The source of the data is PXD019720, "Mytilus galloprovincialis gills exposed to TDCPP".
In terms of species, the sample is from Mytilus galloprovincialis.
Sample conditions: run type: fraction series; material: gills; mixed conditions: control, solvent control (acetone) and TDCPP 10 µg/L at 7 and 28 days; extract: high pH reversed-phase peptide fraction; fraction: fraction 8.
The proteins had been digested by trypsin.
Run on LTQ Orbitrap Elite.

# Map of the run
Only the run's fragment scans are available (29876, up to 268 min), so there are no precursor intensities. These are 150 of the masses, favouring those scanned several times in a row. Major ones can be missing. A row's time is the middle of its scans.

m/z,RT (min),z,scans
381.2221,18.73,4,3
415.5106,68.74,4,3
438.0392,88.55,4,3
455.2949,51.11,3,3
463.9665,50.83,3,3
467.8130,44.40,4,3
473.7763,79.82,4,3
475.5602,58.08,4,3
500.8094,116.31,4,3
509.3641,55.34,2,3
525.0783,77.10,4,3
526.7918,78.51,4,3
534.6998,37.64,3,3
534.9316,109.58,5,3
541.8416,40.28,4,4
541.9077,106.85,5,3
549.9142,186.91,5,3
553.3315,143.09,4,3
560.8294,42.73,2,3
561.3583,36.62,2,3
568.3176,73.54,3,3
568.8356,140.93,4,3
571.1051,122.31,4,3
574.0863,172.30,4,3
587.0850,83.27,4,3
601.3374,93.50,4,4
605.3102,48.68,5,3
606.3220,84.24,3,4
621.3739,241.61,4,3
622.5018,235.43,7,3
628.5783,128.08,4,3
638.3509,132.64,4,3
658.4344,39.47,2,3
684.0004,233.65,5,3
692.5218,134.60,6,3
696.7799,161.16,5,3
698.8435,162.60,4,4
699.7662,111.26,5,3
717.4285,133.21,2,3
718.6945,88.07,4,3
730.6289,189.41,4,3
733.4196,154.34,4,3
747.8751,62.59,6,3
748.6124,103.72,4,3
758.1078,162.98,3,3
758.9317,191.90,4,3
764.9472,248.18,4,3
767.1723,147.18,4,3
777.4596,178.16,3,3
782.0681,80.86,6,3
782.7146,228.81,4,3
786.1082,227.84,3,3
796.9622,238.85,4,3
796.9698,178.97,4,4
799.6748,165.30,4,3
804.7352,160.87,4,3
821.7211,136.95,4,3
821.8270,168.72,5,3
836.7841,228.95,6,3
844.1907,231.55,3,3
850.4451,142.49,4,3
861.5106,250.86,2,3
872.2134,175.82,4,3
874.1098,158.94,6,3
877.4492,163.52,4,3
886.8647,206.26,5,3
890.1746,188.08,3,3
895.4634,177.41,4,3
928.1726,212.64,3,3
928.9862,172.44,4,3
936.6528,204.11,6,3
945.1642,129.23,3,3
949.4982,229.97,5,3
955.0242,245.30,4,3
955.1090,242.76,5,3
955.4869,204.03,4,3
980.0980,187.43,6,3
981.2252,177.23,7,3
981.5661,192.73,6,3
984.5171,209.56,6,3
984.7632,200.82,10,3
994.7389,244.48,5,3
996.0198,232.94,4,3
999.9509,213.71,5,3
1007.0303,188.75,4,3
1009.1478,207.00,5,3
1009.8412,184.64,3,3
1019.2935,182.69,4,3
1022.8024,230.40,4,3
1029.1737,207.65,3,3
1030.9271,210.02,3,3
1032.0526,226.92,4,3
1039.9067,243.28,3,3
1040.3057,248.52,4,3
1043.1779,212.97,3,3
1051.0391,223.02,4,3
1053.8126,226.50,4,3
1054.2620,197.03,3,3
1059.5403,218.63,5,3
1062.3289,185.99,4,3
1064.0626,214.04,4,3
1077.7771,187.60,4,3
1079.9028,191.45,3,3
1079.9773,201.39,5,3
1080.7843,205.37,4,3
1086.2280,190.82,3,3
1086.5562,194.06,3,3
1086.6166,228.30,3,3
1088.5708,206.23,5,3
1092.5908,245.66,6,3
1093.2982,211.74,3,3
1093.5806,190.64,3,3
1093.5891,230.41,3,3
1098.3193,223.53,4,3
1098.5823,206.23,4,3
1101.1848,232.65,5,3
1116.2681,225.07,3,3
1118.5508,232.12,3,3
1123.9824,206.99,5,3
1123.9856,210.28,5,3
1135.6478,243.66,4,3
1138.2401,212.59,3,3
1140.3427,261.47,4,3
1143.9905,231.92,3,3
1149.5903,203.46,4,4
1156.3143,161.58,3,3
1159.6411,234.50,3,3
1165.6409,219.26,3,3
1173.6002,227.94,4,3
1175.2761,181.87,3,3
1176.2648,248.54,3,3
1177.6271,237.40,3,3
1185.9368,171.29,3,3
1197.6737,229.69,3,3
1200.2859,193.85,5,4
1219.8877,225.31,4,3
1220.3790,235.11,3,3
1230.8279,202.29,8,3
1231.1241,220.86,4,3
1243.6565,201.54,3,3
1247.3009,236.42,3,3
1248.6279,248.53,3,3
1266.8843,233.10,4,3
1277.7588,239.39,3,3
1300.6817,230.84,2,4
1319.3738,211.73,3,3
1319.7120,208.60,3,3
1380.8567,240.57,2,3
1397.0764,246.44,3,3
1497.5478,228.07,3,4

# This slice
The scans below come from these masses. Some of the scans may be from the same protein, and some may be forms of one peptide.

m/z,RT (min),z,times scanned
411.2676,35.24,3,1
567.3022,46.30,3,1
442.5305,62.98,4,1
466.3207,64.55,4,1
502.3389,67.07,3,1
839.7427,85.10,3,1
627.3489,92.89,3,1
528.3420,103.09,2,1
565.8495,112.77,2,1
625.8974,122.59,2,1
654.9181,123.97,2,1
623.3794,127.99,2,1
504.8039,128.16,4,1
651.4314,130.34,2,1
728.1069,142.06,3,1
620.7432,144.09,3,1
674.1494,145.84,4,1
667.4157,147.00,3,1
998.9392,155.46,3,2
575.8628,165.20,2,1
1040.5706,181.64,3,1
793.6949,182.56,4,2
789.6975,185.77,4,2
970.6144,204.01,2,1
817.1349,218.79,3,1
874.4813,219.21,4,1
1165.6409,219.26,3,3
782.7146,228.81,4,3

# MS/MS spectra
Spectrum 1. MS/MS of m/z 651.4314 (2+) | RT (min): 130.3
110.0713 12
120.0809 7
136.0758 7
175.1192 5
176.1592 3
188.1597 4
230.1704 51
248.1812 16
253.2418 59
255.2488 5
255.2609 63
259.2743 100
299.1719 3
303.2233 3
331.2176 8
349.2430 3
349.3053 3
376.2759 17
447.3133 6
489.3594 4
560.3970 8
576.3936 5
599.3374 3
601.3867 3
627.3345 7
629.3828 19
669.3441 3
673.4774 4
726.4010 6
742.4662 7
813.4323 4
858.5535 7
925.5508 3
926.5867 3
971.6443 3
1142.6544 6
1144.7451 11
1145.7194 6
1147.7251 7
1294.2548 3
Top hit: [TMT6plex]-TLGQILAK[TMT6plex] - 0.99
Protein: ATPase AAA-type core domain-containing protein (MGAL_10B040642, A0A8B6F3V5)
Peak identities: {"cleaved tag": 230.1704, "b4": 629.3828, "y1": 376.2759, "y3": 560.3970, "b1": 331.2176, "y6": 858.5535, "b5": 742.4662, "y2": 447.3133, "y4": 673.4774, "b7": 926.5867, "a1": 303.2233, "y7": 971.6443, "a4": 601.3867}

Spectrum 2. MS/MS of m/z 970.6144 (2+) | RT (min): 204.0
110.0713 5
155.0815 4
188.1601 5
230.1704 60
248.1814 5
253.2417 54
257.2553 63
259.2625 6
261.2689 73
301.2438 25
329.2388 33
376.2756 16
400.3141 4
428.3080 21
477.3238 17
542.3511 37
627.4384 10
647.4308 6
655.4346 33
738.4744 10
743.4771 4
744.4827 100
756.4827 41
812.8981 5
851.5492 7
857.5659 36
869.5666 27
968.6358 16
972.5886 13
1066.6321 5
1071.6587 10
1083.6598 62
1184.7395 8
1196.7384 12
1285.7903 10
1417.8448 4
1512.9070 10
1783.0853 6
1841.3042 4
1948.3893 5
Top hit: [TMT6plex]-VVNLTLVDLPGLTK[TMT6plex] - 0.99
Protein: dynamin GTPase (MGAL_10B014411, A0A8B6E6Z9)
Peak identities: {"y5": 744.4827, "b8": 1083.6598, "cleaved tag": 230.1704, "b5": 756.4827, "b3": 542.3511, "y6": 857.5659, "b4": 655.4346, "b1": 329.2388, "b6": 869.5666, "a1": 301.2438, "b2": 428.3080, "y2": 477.3238, "b7": 968.6358, "y1": 376.2756, "y7": 972.5886, "b9": 1196.7384, "y8": 1071.6587, "y10": 1285.7903, "a4": 627.4384, "y12": 1512.9070, "b5-18": 738.4744, "y9": 1184.7395, "b6-18": 851.5492, "y4": 647.4308, "b8-17": 1066.6321, "int(PG)": 155.0815, "a2": 400.3141}

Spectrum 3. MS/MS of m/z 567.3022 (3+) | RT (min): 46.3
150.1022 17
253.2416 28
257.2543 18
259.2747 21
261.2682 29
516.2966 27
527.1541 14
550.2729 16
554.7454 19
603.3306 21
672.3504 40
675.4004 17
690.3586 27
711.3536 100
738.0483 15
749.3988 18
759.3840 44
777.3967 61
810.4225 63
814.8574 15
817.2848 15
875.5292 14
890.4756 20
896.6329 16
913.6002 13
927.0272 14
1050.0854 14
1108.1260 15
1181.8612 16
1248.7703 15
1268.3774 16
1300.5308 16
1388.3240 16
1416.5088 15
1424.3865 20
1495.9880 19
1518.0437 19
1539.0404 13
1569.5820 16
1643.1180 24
Top hit: [TMT6plex]-AGSASSSLVGSPAHSR - 0.90
Protein: dynamin GTPase (MGAL_10B014411, A0A8B6E6Z9)
Peak identities: {"y7": 711.3536, "y8": 810.4225, "b7": 777.3967, "b7-18": 759.3840, "b6-18": 672.3504, "b4": 516.2966, "b6": 690.3586, "b5": 603.3306, "b8": 890.4756, "a7": 749.3988, "y5-17": 550.2729}

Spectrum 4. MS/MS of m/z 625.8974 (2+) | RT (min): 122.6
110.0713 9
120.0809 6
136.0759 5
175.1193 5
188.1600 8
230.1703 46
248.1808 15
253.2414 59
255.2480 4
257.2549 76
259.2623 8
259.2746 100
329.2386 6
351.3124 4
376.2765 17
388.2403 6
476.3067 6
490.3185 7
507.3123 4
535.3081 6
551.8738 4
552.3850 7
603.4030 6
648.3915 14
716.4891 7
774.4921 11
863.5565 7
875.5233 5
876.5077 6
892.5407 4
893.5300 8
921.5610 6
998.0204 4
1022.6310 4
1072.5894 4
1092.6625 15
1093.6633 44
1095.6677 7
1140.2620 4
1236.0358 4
Top hit: [TMT6plex]-GTFLLNK[TMT6plex] - 0.40 / [TMT6plex]-GTFIINK[TMT6plex] - 0.40
Mass alone cannot separate the I and L versions.
Protein: TNF family profile domain-containing protein (MGAL_10B083884, A0A8B6FWD1), if the peptide is right
Peak identities for the leading candidate: {"cleaved tag": 230.1703, "y1": 376.2765, "b4": 648.3915, "y5": 863.5565, "y2": 490.3185, "y4": 716.4891, "imm F": 120.0809, "b2": 388.2403, "b3": 535.3081, "y3": 603.4030, "b6": 875.5233, "a3": 507.3123}

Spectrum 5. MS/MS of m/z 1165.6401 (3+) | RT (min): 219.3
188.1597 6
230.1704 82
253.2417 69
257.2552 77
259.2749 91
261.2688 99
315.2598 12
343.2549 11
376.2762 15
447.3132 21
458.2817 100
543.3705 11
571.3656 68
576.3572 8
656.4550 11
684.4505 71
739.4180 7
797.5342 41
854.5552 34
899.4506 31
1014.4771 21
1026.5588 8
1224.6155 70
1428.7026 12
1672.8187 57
Top hit: [TMT6plex]-IDIILGPVTC[Carbamidomethyl]GPK[TMT6plex]PFGFPIDC[Carbamidomethyl]YEAK[TMT6plex] - 0.99
Protein: Fibrillin 1 (MGAL_10B052405, A0A8B6FCU4)
Peak identities: {"b2": 458.2817, "cleaved tag": 230.1704, "b4": 684.4505, "y8": 1224.6155, "b3": 571.3656, "y12": 1672.8187, "b5": 797.5342, "b6": 854.5552, "y5": 899.4506, "y2": 447.3132, "y6": 1014.4771, "y1": 376.2762, "y10": 1428.7026, "a1": 315.2598, "b1": 343.2549, "a3": 543.3705, "a4": 656.4550, "y3": 576.3572, "y4": 739.4180}

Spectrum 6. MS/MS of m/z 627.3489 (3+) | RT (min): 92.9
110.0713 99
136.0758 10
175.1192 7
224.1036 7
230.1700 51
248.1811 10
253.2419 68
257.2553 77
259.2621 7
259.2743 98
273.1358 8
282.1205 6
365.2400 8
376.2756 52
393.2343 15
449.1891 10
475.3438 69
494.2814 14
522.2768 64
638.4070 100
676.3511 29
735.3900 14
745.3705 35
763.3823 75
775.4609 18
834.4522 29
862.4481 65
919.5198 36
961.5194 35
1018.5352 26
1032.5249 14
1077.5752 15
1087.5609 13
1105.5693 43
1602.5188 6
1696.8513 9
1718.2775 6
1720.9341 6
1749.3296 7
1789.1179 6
Top hit: [TMT6plex]-YEPGSVVGSHYVK[TMT6plex] - 0.75
Peak identities: {"y3": 638.4070, "imm H": 110.0713, "b5": 763.3823, "y2": 475.3438, "b6": 862.4481, "b2": 522.2768, "y1": 376.2756, "cleaved tag": 230.1700, "b9": 1105.5693, "y6": 919.5198, "b5-18": 745.3705, "b7": 961.5194, "b4": 676.3511, "a6": 834.4522, "b8": 1018.5352, "y4": 775.4609, "b1": 393.2343, "a9": 1077.5752, "a2": 494.2814, "a5": 735.3900, "b9-18": 1087.5609, "imm Y": 136.0758, "a1": 365.2400, "int(GSH)": 282.1205}

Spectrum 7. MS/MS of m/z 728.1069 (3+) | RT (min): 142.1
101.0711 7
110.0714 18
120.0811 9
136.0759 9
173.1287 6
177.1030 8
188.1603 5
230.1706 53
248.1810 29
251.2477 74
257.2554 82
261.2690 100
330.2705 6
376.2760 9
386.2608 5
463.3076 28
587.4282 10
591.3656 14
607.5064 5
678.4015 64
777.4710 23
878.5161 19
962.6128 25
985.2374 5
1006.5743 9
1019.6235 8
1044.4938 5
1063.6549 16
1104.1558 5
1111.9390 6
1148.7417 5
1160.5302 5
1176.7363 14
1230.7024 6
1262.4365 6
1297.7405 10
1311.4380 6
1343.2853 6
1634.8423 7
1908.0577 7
Top hit: [TMT6plex]-K[TMT6plex]IFDTIQTVSQSK[TMT6plex] - 0.99
Protein: Caspase 7 (MGAL_10B044997, A0A8B6C1F6)
Peak identities: {"y4": 678.4015, "cleaved tag": 230.1706, "y2": 463.3076, "b4": 962.6128, "y5": 777.4710, "y6": 878.5161, "b5": 1063.6549, "b6": 1176.7363, "y3": 591.3656, "b1": 587.4282, "y7": 1006.5743, "y1": 376.2760, "imm F": 120.0811, "imm Q": 101.0711, "a6": 1148.7417}

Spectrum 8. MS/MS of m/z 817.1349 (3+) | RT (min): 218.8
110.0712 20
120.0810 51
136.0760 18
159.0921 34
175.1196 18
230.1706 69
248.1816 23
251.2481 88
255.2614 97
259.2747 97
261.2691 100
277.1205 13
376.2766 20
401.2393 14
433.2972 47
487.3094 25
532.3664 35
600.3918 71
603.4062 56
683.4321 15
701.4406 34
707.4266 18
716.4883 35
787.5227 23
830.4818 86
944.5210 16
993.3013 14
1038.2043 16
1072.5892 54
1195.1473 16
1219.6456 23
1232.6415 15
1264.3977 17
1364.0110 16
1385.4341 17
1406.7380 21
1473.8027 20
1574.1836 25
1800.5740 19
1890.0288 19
Top hit: [TMT6plex]-SGIITENQFIC[Carbamidomethyl]GLALAVGK[TMT6plex] - 0.99
Protein: Uncharacterized protein (MGAL_10B048345, A0A8B6EE40)
Peak identities: {"b6": 830.4818, "b4": 600.3918, "cleaved tag": 230.1706, "y4": 603.4062, "b8": 1072.5892, "imm F": 120.0810, "y2": 433.2972, "y5": 716.4883, "y3": 532.3664, "b5": 701.4406, "b3": 487.3094, "b9": 1219.6456, "y6": 787.5227, "y1": 376.2766, "b7": 944.5210, "b5-18": 683.4321}

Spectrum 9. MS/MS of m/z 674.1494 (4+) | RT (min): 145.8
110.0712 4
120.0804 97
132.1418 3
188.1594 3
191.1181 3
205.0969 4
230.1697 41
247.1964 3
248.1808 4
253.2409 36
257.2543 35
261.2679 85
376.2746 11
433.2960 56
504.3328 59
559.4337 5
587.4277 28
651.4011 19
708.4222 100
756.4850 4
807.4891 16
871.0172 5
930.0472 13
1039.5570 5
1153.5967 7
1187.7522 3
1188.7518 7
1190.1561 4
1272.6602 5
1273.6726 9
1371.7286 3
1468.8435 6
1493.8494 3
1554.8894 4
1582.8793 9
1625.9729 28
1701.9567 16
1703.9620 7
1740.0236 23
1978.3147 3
Top hit: [TMT6plex]-K[TMT6plex]PLFVRPVDDNFVGFAGK[TMT6plex] - 0.99
Protein: Leucyl aminopeptidase (MGAL_10B063438, A0A8B6EFR5)
Peak identities: {"y5": 708.4222, "imm F": 120.0804, "y3": 504.3328, "y2": 433.2960, "cleaved tag": 230.1697, "b10": 1625.9729, "b1": 587.4277, "b11": 1740.0236, "y4": 651.4011, "y6": 807.4891, "y1": 376.2746, "a1": 559.4337, "int(GF)": 205.0969}

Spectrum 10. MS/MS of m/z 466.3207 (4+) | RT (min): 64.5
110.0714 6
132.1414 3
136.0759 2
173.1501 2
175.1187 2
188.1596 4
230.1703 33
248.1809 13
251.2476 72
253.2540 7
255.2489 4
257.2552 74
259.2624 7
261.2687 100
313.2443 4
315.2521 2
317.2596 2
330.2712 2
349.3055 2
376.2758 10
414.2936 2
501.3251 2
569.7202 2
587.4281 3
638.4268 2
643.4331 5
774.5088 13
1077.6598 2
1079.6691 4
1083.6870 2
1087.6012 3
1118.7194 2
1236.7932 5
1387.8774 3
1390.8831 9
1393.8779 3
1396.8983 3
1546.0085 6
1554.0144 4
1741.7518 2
Top hit: [TMT6plex]-K[TMT6plex]VQTTLK[TMT6plex]K[TMT6plex] - 0.90
Protein: Transcription factor BTF3 (MGAL_10B036827, A0A8B6DZY1)
Peak identities: {"cleaved tag": 230.1703, "y1": 376.2758, "b1": 587.4281, "y7^2": 638.4268}

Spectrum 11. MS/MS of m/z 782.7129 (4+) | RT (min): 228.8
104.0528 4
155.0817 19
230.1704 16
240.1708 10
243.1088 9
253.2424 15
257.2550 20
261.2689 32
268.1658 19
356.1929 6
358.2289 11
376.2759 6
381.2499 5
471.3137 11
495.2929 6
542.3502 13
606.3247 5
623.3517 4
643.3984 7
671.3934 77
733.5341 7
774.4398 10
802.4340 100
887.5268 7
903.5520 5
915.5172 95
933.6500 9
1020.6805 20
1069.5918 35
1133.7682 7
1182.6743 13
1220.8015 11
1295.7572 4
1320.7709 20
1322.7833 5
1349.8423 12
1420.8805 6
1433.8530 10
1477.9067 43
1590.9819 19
Top hit: [TMT6plex]-QIAEMLPGILNQLGAESLSSLK[TMT6plex]K[TMT6plex] - 0.99
Protein: Transcription factor BTF3 (MGAL_10B036827, A0A8B6DZY1)
Peak identities: {"b5": 802.4340, "b6": 915.5172, "b4": 671.3934, "y10": 1477.9067, "b8": 1069.5918, "y5": 1020.6805, "int(PG)": 155.0817, "y11": 1590.9819, "int(LPG)": 268.1658, "cleaved tag": 230.1704, "b3": 542.3502, "b9": 1182.6743, "y8": 1349.8423, "b1": 358.2289, "b2": 471.3137, "y7": 1220.8015, "a5": 774.4398, "y4": 933.6500, "int(NQ)": 243.1088, "y2": 733.5341, "y6": 1133.7682, "a4": 643.3984, "a6": 887.5268, "int(LNQ)": 356.1929, "y9": 1420.8805, "y1": 376.2759, "int(PGILN)": 495.2929, "int(LPGI)": 381.2499, "imm M": 104.0528, "int(PGILNQ)": 623.3517, "b10": 1295.7572}

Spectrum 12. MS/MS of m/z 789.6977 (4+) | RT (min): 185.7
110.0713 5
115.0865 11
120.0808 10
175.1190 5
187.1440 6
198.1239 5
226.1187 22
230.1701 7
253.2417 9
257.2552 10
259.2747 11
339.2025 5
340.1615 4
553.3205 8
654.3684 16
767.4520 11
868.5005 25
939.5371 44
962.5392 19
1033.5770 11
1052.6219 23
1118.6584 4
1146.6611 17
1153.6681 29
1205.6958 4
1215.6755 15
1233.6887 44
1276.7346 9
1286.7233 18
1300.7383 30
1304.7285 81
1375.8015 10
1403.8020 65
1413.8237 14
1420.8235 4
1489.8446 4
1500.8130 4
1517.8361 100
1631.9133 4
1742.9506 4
Top hit: [TMT6plex]-MK[TMT6plex]EDALSAVNPQLFTIATLTGHAIR - 0.99
Protein: Leucyl aminopeptidase (MGAL_10B063438, A0A8B6EFR5)
Peak identities: {"b10": 1517.8361, "b8": 1304.7285, "b9": 1403.8020, "y9": 939.5371, "b7": 1233.6887, "y12": 1300.7383, "y11": 1153.6681, "y8": 868.5005, "y10": 1052.6219, "int(PQ)": 226.1187, "b4": 962.5392, "b8-18": 1286.7233, "b6": 1146.6611, "y6": 654.3684, "b7-18": 1215.6755, "y13": 1413.8237, "y7": 767.4520, "b5": 1033.5770, "imm F": 120.0808, "a9": 1375.8015, "a8": 1276.7346, "y5": 553.3205, "cleaved tag": 230.1701, "y1": 175.1190, "int(PQL)": 339.2025, "imm H": 110.0713, "int(PQ-28)": 198.1239, "a10": 1489.8446, "b12": 1742.9506, "b10-17": 1500.8130, "a6": 1118.6584, "a7": 1205.6958, "int(NPQ)": 340.1615}

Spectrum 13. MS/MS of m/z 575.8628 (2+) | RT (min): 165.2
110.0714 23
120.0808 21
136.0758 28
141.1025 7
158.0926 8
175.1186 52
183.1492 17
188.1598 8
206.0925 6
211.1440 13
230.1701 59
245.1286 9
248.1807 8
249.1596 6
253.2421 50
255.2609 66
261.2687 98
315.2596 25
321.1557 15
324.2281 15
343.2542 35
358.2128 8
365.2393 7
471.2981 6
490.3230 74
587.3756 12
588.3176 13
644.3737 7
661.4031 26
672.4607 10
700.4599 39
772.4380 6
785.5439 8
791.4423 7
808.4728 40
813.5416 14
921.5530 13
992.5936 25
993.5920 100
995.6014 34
Top hit: [TMT6plex]-IFPILYR - 0.99
Protein: Retinal-binding protein (MGAL_10B058381, A0A8B6G2I6)
Peak identities: {"b2": 490.3230, "cleaved tag": 230.1701, "y1": 175.1186, "y6": 808.4728, "b4": 700.4599, "b1": 343.2542, "imm Y": 136.0758, "y5": 661.4031, "a1": 315.2596, "imm F": 120.0808, "y2-17": 321.1557, "int(PIL)": 324.2281, "b5": 813.5416, "b3": 587.3756, "a4": 672.4607, "y1-17": 158.0926, "int(FPI)": 358.2128, "a5": 785.5439, "y6-17": 791.4423, "y5-17": 644.3737, "int(FPIL)": 471.2981}

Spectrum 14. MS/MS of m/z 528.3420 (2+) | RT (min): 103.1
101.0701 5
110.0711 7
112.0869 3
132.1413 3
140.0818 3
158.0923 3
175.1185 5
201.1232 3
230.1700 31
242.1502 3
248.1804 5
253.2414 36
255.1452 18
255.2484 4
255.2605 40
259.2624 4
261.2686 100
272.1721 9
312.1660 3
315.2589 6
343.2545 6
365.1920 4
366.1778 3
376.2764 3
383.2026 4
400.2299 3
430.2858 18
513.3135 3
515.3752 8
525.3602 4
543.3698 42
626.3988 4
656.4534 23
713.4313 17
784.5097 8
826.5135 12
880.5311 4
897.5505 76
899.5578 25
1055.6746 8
Top hit: [TMT6plex]-ISIIQPR - 0.90
Peak identities: {"b3": 543.3698, "cleaved tag": 230.1700, "b4": 656.4534, "y2-17": 255.1452, "b2": 430.2858, "y6": 713.4313, "y2": 272.1721, "precursor": 1055.6746, "a3": 515.3752, "b5": 784.5097, "a1": 315.2589, "b1": 343.2545, "imm Q": 101.0701, "y1": 175.1185, "b3-18": 525.3602, "y3-17": 383.2026, "y5": 626.3988, "y4": 513.3135, "y1-17": 158.0923, "imm R-17": 112.0869, "y3": 400.2299}

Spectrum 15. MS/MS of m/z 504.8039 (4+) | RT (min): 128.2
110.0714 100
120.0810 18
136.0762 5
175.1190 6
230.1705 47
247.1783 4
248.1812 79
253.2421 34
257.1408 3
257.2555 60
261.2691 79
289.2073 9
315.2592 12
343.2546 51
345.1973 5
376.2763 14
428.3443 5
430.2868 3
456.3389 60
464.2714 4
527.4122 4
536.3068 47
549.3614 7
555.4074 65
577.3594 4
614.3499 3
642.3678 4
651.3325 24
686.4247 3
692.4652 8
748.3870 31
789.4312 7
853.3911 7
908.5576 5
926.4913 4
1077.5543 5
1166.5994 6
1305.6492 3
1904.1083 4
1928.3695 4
Top hit: unknown

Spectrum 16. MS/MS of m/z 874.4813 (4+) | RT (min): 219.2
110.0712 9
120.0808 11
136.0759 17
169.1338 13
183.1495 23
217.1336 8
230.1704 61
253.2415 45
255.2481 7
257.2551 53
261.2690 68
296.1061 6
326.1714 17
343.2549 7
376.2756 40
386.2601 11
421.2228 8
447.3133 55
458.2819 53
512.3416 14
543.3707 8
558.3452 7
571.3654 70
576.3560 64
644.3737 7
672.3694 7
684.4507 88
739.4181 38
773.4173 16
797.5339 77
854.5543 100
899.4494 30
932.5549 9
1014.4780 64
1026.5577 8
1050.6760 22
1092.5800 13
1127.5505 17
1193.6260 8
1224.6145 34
Same neutral mass as scan 5, in a different charge state and at about the same time. Shared peaks include scan 5's b6, y1, y2, y3, y4, y5, y6 and y8.
Top hit: [TMT6plex]-IDIILGPVTC[Carbamidomethyl]GPK[TMT6plex]PFGFPIDC[Carbamidomethyl]YEAK[TMT6plex] - 0.99
Protein: Fibrillin 1 (MGAL_10B052405, A0A8B6FCU4)
Peak identities: {"b6": 854.5543, "b4": 684.4507, "b5": 797.5339, "b3": 571.3654, "y6": 1014.4780, "y3": 576.3560, "cleaved tag": 230.1704, "y2": 447.3133, "b2": 458.2819, "y1": 376.2756, "y4": 739.4181, "y8": 1224.6145, "y5": 899.4494, "b8": 1050.6760, "y7": 1127.5505, "int(PID)": 326.1714, "imm Y": 136.0759, "int(GPK[TMT6plex])": 512.3416, "y15^2": 1092.5800, "imm F": 120.0808, "a3": 543.3707, "int(C[Carbamidomethyl]GPK[TMT6plex])": 672.3694, "b1": 343.2549, "y3-18": 558.3452}

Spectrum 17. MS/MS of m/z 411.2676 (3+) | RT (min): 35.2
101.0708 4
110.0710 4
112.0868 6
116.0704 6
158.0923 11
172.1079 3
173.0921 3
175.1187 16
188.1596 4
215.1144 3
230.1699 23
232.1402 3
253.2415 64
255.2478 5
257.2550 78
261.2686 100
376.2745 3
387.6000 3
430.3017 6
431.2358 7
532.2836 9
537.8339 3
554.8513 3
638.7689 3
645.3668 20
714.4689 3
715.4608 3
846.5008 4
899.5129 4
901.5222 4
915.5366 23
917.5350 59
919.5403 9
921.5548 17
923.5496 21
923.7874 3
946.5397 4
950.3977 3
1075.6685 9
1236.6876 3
Top hit: [TMT6plex]-K[TMT6plex]LTAQGR - 0.90
Protein: Small ribosomal subunit protein eS19 (MGAL_10B044516, A0A8B6HL62)
Peak identities: {"cleaved tag": 230.1699, "y6": 645.3668, "y1": 175.1187, "y1-17": 158.0923, "y5": 532.2836, "y4": 431.2358, "imm R-17": 112.0868, "imm Q": 101.0708, "y2": 232.1402, "y2-17": 215.1144}

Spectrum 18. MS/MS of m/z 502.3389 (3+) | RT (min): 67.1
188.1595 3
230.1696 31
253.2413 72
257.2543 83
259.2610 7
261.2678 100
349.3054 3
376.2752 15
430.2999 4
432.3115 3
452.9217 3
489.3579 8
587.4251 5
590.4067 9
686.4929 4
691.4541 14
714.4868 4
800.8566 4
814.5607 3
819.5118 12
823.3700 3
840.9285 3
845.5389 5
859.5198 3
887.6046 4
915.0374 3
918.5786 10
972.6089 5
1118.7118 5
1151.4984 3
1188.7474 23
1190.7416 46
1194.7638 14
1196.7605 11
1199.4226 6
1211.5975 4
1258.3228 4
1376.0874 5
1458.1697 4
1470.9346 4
Top hit: [TMT6plex]-K[TMT6plex]VQTTLK[TMT6plex] - 0.90
Protein: Transcription factor BTF3 (MGAL_10B036827, A0A8B6DZY1)
Peak identities: {"cleaved tag": 230.1696, "y1": 376.2752, "y4": 691.4541, "y5": 819.5118, "y6": 918.5786, "y3": 590.4067, "y2": 489.3579, "b1": 587.4251, "b2": 686.4929, "b3": 814.5607}

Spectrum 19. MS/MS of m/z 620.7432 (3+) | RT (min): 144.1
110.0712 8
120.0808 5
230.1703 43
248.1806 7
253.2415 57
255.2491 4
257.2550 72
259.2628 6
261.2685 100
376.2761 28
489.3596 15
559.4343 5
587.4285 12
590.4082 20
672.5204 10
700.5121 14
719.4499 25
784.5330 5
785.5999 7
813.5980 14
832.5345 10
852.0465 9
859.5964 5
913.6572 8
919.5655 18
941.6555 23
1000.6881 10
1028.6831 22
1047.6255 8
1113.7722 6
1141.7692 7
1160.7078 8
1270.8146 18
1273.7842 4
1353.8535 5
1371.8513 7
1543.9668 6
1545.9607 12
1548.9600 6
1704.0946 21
Top hit: [TMT6plex]-K[TMT6plex]ILQSLETLK[TMT6plex] - 0.99
Protein: Small ribosomal subunit protein eS19 (MGAL_10B044516, A0A8B6HL62)
Peak identities: {"cleaved tag": 230.1703, "y1": 376.2761, "y4": 719.4499, "b4": 941.6555, "b5": 1028.6831, "y3": 590.4082, "y6": 919.5655, "b7": 1270.8146, "y2": 489.3596, "b2": 700.5121, "b3": 813.5980, "b1": 587.4285, "y5": 832.5345, "a5": 1000.6881, "a2": 672.5204, "y7": 1047.6255, "a4": 913.6572, "y8": 1160.7078, "a3": 785.5999, "b6": 1141.7692, "b8": 1371.8513, "a6": 1113.7722, "a1": 559.4343, "b8-18": 1353.8535, "y9": 1273.7842}

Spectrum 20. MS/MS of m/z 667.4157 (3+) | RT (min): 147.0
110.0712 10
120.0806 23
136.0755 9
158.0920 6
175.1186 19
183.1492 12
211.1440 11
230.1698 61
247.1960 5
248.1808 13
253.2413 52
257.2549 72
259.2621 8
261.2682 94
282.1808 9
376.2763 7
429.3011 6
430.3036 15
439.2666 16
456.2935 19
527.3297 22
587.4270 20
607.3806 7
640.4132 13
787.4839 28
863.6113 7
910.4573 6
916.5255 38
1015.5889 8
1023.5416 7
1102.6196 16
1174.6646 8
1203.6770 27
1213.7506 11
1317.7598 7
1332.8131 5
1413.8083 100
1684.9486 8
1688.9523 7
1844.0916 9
Top hit: [TMT6plex]-K[TMT6plex]PLTSVEFIAPLAR - 0.99
Protein: ATPase AAA-type core domain-containing protein (MGAL_10B040642, A0A8B6F3V5)
Peak identities: {"y13": 1413.8083, "cleaved tag": 230.1698, "y8": 916.5255, "y7": 787.4839, "y11": 1203.6770, "imm F": 120.0806, "y5": 527.3297, "b1": 587.4270, "y1": 175.1186, "y4": 456.2935, "y4-17": 439.2666, "y10": 1102.6196, "y6": 640.4132, "int(PL-28)": 183.1492, "int(PL)": 211.1440, "b7": 1213.7506, "int(IAP)": 282.1808, "y9": 1015.5889, "b7^2": 607.3806, "y1-17": 158.0920}

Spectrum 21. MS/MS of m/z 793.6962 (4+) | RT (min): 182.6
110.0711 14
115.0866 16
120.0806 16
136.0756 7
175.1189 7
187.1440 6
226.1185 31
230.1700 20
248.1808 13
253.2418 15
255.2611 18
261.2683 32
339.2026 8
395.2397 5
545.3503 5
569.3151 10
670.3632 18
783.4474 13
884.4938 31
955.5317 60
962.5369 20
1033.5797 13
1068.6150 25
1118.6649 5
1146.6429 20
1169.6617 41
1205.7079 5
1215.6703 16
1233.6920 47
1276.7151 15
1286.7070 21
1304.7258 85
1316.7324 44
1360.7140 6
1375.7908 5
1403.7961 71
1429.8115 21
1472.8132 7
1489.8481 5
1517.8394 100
Relative to scan 12, this peptide measures about 15.99 Da heavier. Recurring here: that scan's b4, b5, b7, b8, b9, b10 and y1. Shifted by that mass: scan 12's y5 to 569.3151, y6 to 670.3632, y7 to 783.4474, y8 to 884.4938, y9 to 955.5317.
Top hit: [TMT6plex]-MK[TMT6plex]EDALSAVNPQLFTIATLTGH[Oxidation]AIR - 0.70
Protein: Leucyl aminopeptidase (MGAL_10B063438, A0A8B6EFR5), if the peptide is right
Peak identities: {"b10": 1517.8394, "b8": 1304.7258, "b9": 1403.7961, "y9": 955.5317, "b7": 1233.6920, "y12": 1316.7324, "y11": 1169.6617, "y8": 884.4938, "int(PQ)": 226.1185, "y10": 1068.6150, "b8-18": 1286.7070, "y13": 1429.8115, "b4": 962.5369, "cleaved tag": 230.1700, "y6": 670.3632, "b7-18": 1215.6703, "imm F": 120.0806, "imm H": 110.0711, "y7": 783.4474, "b5": 1033.5797, "y5": 569.3151, "int(PQL)": 339.2026, "y1": 175.1189, "a10": 1489.8481}

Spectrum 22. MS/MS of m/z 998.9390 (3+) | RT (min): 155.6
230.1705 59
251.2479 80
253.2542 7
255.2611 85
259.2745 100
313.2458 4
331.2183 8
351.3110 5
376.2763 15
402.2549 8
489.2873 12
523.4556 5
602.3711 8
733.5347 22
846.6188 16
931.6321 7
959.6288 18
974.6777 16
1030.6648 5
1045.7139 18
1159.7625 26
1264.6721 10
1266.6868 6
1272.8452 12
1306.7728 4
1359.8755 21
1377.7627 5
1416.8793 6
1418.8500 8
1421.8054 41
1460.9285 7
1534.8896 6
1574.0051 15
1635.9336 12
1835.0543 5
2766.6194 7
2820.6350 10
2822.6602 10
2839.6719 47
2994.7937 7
Top hit: [TMT6plex]-TASLK[TMT6plex]AEFDLTSLNAQLK[TMT6plex]K[TMT6plex] - 0.99
Protein: C1q domain-containing protein (MGAL_10B068460, A0A8B6BRR3)
Peak identities: {"cleaved tag": 230.1705, "b9": 1421.8054, "y6": 1159.7625, "y2": 733.5347, "y8": 1359.8755, "b5": 959.6288, "y5": 1045.7139, "y3": 846.6188, "y4": 974.6777, "y1": 376.2763, "y10": 1574.0051, "b11": 1635.9336, "y7": 1272.8452, "b3": 489.2873, "b1": 331.2183, "b2": 402.2549, "b4": 602.3711, "a5": 931.6321, "y9": 1460.9285, "precursor": 2994.7937, "b10": 1534.8896, "b6": 1030.6648, "b8": 1306.7728}

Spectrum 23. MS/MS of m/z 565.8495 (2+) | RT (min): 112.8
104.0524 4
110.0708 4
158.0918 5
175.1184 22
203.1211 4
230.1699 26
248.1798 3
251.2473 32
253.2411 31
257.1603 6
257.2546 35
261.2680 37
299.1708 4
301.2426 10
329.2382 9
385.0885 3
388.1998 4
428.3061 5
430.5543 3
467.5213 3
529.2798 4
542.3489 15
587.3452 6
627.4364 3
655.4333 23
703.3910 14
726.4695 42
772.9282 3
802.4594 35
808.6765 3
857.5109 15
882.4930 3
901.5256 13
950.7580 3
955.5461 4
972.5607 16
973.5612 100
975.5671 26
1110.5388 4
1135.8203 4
Top hit: [TMT6plex]-VVGGLAMVR - 0.99
Protein: Leucyl aminopeptidase (MGAL_10B063438, A0A8B6EFR5)
Peak identities: {"b6": 726.4695, "y8": 802.4594, "cleaved tag": 230.1699, "b5": 655.4333, "y1": 175.1184, "b7": 857.5109, "b4": 542.3489, "y7": 703.3910, "a1": 301.2426, "b1": 329.2382, "y2-17": 257.1603, "y1-17": 158.0918, "b2": 428.3061, "int(GGLA)": 299.1708, "y3-17": 388.1998, "imm M": 104.0524, "a5": 627.4364}

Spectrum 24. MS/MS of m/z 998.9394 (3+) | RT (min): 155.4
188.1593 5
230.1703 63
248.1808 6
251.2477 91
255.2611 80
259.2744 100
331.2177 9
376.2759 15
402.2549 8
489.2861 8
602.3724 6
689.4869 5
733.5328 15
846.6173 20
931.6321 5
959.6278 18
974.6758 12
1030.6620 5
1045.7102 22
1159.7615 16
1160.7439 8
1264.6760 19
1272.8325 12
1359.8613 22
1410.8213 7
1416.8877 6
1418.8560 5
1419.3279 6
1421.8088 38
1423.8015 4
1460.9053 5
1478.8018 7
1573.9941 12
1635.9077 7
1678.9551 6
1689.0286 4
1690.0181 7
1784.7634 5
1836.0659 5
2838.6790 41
The same precursor as scan 22 and at about the same time. The peaks in common include scan 22's y3, y4, y5, y6, y7, y8, y9 and y10.
Top hit: [TMT6plex]-TASLK[TMT6plex]AEFDLTSLNAQLK[TMT6plex]K[TMT6plex] - 0.99
Protein: C1q domain-containing protein (MGAL_10B068460, A0A8B6BRR3)
Peak identities: {"cleaved tag": 230.1703, "b9": 1421.8088, "y5": 1045.7102, "y8": 1359.8613, "y3": 846.6173, "b5": 959.6278, "y6": 1159.7615, "y1": 376.2759, "y2": 733.5328, "y7": 1272.8325, "y10": 1573.9941, "y4": 974.6758, "b1": 331.2177, "b3": 489.2861, "b2": 402.2549, "y11+i": 1690.0181, "b4": 602.3724, "y9": 1460.9053, "a5": 931.6321, "b13": 1836.0659, "b6": 1030.6620, "y11": 1689.0286}

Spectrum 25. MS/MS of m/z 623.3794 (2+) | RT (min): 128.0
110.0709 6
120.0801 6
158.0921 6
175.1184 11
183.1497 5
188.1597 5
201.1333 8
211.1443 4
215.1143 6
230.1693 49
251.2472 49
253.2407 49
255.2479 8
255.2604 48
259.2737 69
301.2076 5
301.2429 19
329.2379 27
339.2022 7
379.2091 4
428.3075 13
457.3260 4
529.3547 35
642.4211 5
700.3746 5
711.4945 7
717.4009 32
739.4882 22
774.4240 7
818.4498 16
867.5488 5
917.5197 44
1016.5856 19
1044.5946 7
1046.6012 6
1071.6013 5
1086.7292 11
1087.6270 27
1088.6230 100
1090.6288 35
Top hit: [TMT6plex]-VVTPLQFGR - 0.99
Protein: Uncharacterized protein (MGAL_10B048345, A0A8B6EE40)
Peak identities: {"cleaved tag": 230.1693, "y8": 917.5197, "b3": 529.3547, "y6": 717.4009, "b1": 329.2379, "b5": 739.4882, "a1": 301.2429, "y7": 818.4498, "b2": 428.3075, "y1": 175.1184, "a5": 711.4945, "int(PLQ)": 339.2022, "y1-17": 158.0921, "imm F": 120.0801, "y2-17": 215.1143, "y6-17": 700.3746, "b6": 867.5488, "y3": 379.2091}

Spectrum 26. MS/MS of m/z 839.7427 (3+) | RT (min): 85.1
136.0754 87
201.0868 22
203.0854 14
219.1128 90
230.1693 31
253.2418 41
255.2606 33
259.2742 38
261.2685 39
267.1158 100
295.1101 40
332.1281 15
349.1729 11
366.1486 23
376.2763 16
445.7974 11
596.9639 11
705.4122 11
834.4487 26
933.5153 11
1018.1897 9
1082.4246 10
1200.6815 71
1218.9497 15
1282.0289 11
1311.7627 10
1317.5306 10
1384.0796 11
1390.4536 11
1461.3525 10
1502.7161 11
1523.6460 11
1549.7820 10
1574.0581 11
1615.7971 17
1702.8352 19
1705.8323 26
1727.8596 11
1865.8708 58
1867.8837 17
Top hit: YMAEYSSEEARPGIVENSQK[TMT6plex] - 0.90
Protein: 14-3-3 protein epsilon (MGAL_10B073787, A0A8B6CCD5)
Peak identities: {"a2": 267.1158, "imm Y": 136.0754, "y9": 1200.6815, "b2": 295.1101, "cleaved tag": 230.1693, "y5": 834.4487, "b3": 366.1486, "y1": 376.2763, "int(MAE)": 332.1281, "y6": 933.5153, "y4": 705.4122, "b11": 1317.5306}

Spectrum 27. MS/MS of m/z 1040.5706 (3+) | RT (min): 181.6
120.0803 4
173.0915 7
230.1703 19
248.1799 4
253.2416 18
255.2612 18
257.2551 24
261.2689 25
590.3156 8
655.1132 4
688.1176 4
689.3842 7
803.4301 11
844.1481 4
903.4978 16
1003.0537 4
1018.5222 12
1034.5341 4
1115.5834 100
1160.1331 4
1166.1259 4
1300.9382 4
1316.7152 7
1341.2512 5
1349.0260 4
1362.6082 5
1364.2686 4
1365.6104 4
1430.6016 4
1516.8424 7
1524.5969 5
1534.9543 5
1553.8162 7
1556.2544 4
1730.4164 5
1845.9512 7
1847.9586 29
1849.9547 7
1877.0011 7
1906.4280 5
Top hit: [TMT6plex]-VC[Carbamidomethyl]TVNPSVRPVQPLIDPDRINSIFGP - 0.90
Protein: Collagen, type VI, alpha (MGAL_10B046108, A0A8B6EL31)
Peak identities: {"y10": 1115.5834, "cleaved tag": 230.1703, "y8": 903.4978, "y9": 1018.5222, "b5": 803.4301, "b3": 590.3156, "y14": 1553.8162, "y2": 173.0915, "b4": 689.3842, "b16^2": 1003.0537, "imm F": 120.0803}

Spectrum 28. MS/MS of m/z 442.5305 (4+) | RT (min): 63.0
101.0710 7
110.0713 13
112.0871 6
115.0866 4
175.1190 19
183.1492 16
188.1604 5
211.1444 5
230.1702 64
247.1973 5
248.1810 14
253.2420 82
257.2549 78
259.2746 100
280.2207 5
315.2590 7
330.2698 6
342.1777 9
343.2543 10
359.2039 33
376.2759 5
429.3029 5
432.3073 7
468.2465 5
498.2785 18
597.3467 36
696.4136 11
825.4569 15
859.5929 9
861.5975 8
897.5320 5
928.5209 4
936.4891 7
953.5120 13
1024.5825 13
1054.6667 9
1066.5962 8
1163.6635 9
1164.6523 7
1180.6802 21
Top hit: [TMT6plex]-K[TMT6plex]PLQEVVRPSR - 0.90
Protein: Uncharacterized protein (MGAL_10B048345, A0A8B6EE40)
Peak identities: {"cleaved tag": 230.1702, "y5-17": 597.3467, "y3": 359.2039, "y10": 1180.6802, "y1": 175.1190, "y4-17": 498.2785, "y7-17": 825.4569, "y8-17": 953.5120, "y6-17": 696.4136, "b5": 1054.6667, "y3-17": 342.1777, "y10-17": 1163.6635, "y9-17": 1066.5962, "imm Q": 101.0710, "imm R-17": 112.0871, "int(PLQE)": 468.2465}

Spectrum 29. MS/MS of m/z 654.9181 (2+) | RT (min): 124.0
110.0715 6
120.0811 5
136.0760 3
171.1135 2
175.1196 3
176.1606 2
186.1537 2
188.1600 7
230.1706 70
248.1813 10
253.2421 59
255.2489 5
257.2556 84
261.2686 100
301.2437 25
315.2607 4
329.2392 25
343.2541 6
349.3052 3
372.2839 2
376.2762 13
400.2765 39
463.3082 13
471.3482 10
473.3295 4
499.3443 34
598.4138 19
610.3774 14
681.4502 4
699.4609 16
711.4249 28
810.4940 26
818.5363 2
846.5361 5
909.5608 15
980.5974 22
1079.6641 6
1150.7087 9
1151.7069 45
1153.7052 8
Top hit: [TMT6plex]-VAVVTFSK[TMT6plex] - 0.99
Protein: Collagen, type VI, alpha (MGAL_10B046108, A0A8B6EL31)
Peak identities: {"cleaved tag": 230.1706, "b2": 400.2765, "b3": 499.3443, "y4": 711.4249, "y5": 810.4940, "b1": 329.2392, "a1": 301.2437, "y7": 980.5974, "b4": 598.4138, "b5": 699.4609, "y6": 909.5608, "y3": 610.3774, "y1": 376.2762, "y2": 463.3082, "a3": 471.3482, "imm F": 120.0811, "b6": 846.5361, "b5-18": 681.4502, "a6": 818.5363, "int(AV)": 171.1135, "a2": 372.2839}

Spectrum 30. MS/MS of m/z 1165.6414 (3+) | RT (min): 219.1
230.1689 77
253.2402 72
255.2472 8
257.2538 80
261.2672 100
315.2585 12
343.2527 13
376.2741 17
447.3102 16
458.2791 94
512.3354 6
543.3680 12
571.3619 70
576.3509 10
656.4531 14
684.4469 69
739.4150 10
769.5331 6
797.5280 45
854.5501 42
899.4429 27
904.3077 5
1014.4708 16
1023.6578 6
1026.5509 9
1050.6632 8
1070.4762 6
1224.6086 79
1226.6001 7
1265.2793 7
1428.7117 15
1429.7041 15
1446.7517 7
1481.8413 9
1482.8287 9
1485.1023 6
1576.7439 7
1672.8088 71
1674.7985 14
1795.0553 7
Same precursor as scan 5 and at about the same time. Recurring here: scan 5's y1, y2, y3, y4, y5, y6, y8 and y12.
Top hit: [TMT6plex]-IDIILGPVTC[Carbamidomethyl]GPK[TMT6plex]PFGFPIDC[Carbamidomethyl]YEAK[TMT6plex] - 0.99
Protein: Fibrillin 1 (MGAL_10B052405, A0A8B6FCU4)
Peak identities: {"b2": 458.2791, "y8": 1224.6086, "cleaved tag": 230.1689, "y12": 1672.8088, "b3": 571.3619, "b4": 684.4469, "b5": 797.5280, "b6": 854.5501, "y5": 899.4429, "y1": 376.2741, "y2": 447.3102, "y6": 1014.4708, "a4": 656.4531, "b1": 343.2527, "a1": 315.2585, "a3": 543.3680, "y4": 739.4150, "y3": 576.3509, "b8": 1050.6632, "a5": 769.5331, "int(GPK[TMT6plex])": 512.3354}

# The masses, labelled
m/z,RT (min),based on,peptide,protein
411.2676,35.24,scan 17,[TMT6plex]-K[TMT6plex]LTAQGR,Small ribosomal subunit protein eS19 (A0A8B6HL62)
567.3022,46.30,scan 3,[TMT6plex]-AGSASSSLVGSPAHSR,dynamin GTPase (A0A8B6E6Z9)
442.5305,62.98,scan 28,[TMT6plex]-K[TMT6plex]PLQEVVRPSR,Uncharacterized protein (A0A8B6EE40)
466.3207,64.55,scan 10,[TMT6plex]-K[TMT6plex]VQTTLK[TMT6plex]K[TMT6plex],Transcription factor BTF3 (A0A8B6DZY1)
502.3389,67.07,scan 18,[TMT6plex]-K[TMT6plex]VQTTLK[TMT6plex],Transcription factor BTF3 (A0A8B6DZY1)
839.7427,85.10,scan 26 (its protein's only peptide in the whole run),YMAEYSSEEARPGIVENSQK[TMT6plex],14-3-3 protein epsilon (A0A8B6CCD5) (rests on one peptide)
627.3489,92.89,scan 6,[TMT6plex]-YEPGSVVGSHYVK[TMT6plex] (uncertain),-
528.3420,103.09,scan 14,[TMT6plex]-ISIIQPR,-
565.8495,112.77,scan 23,[TMT6plex]-VVGGLAMVR,Leucyl aminopeptidase (A0A8B6EFR5)
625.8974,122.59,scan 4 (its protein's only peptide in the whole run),[TMT6plex]-GTFLLNK[TMT6plex] (only a guess),"TNF family profile domain-containing protein (A0A8B6FWD1), if the peptide is right (rests on one peptide)"
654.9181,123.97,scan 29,[TMT6plex]-VAVVTFSK[TMT6plex],"Collagen, type VI, alpha (A0A8B6EL31)"
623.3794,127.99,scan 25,[TMT6plex]-VVTPLQFGR,Uncharacterized protein (A0A8B6EE40)
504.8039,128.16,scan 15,unknown,-
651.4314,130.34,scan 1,[TMT6plex]-TLGQILAK[TMT6plex],ATPase AAA-type core domain-containing protein (A0A8B6F3V5)
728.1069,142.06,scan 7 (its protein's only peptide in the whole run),[TMT6plex]-K[TMT6plex]IFDTIQTVSQSK[TMT6plex],Caspase 7 (A0A8B6C1F6) (rests on one peptide)
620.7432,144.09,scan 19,[TMT6plex]-K[TMT6plex]ILQSLETLK[TMT6plex],Small ribosomal subunit protein eS19 (A0A8B6HL62)
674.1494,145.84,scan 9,[TMT6plex]-K[TMT6plex]PLFVRPVDDNFVGFAGK[TMT6plex],Leucyl aminopeptidase (A0A8B6EFR5)
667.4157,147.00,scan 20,[TMT6plex]-K[TMT6plex]PLTSVEFIAPLAR,ATPase AAA-type core domain-containing protein (A0A8B6F3V5)
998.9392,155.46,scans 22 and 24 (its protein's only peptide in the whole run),[TMT6plex]-TASLK[TMT6plex]AEFDLTSLNAQLK[TMT6plex]K[TMT6plex],C1q domain-containing protein (A0A8B6BRR3) (rests on one peptide)
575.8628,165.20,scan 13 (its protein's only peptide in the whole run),[TMT6plex]-IFPILYR,Retinal-binding protein (A0A8B6G2I6) (rests on one peptide)
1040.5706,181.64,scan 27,[TMT6plex]-VC[Carbamidomethyl]TVNPSVRPVQPLIDPDRINSIFGP,"Collagen, type VI, alpha (A0A8B6EL31)"
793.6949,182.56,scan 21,[TMT6plex]-MK[TMT6plex]EDALSAVNPQLFTIATLTGH[Oxidation]AIR (uncertain),"Leucyl aminopeptidase (A0A8B6EFR5), if the peptide is right"
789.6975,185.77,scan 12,[TMT6plex]-MK[TMT6plex]EDALSAVNPQLFTIATLTGHAIR,Leucyl aminopeptidase (A0A8B6EFR5)
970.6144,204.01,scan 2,[TMT6plex]-VVNLTLVDLPGLTK[TMT6plex],dynamin GTPase (A0A8B6E6Z9)
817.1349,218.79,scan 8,[TMT6plex]-SGIITENQFIC[Carbamidomethyl]GLALAVGK[TMT6plex],Uncharacterized protein (A0A8B6EE40)
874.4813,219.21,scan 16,[TMT6plex]-IDIILGPVTC[Carbamidomethyl]GPK[TMT6plex]PFGFPIDC[Carbamidomethyl]YEAK[TMT6plex],Fibrillin 1 (A0A8B6FCU4)
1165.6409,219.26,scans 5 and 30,[TMT6plex]-IDIILGPVTC[Carbamidomethyl]GPK[TMT6plex]PFGFPIDC[Carbamidomethyl]YEAK[TMT6plex],Fibrillin 1 (A0A8B6FCU4)
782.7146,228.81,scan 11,[TMT6plex]-QIAEMLPGILNQLGAESLSSLK[TMT6plex]K[TMT6plex],Transcription factor BTF3 (A0A8B6DZY1)

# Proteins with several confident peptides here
- Scans 1 and 20: 2 peptides of ATPase AAA-type core domain-containing protein (MGAL_10B040642, A0A8B6F3V5). These scans cover residues 138-145 and 774-787 of its 849 residues.
- Scans 2 and 3: 2 peptides of dynamin GTPase (MGAL_10B014411, A0A8B6E6Z9). These scans cover residues 141-154 and 573-588 of its 706 residues.
- Scans 8, 25 and 28: 3 peptides of Uncharacterized protein (MGAL_10B048345, A0A8B6EE40). These scans cover residues 463-481, 525-535 and 587-595 of its 1121 residues.
- Scans 9, 12 and 23: 3 peptides of Leucyl aminopeptidase (MGAL_10B063438, A0A8B6EFR5). These scans cover residues 108-125, 313-321 and 363-387 of its 518 residues. Scan 21 may belong here too.
- Scans 10, 11 and 18: 3 peptides of Transcription factor BTF3 (MGAL_10B036827, A0A8B6DZY1). These scans cover residues 38-45 and 93-115 of its 155 residues.
- Scans 17 and 19: 2 peptides of Small ribosomal subunit protein eS19 (MGAL_10B044516, A0A8B6HL62). These scans cover residues 101-110 and 122-128 of its 149 residues.
- Scans 27 and 29: 2 peptides of Collagen, type VI, alpha (MGAL_10B046108, A0A8B6EL31). These scans cover residues 57-64 and 828-853 of its 913 residues.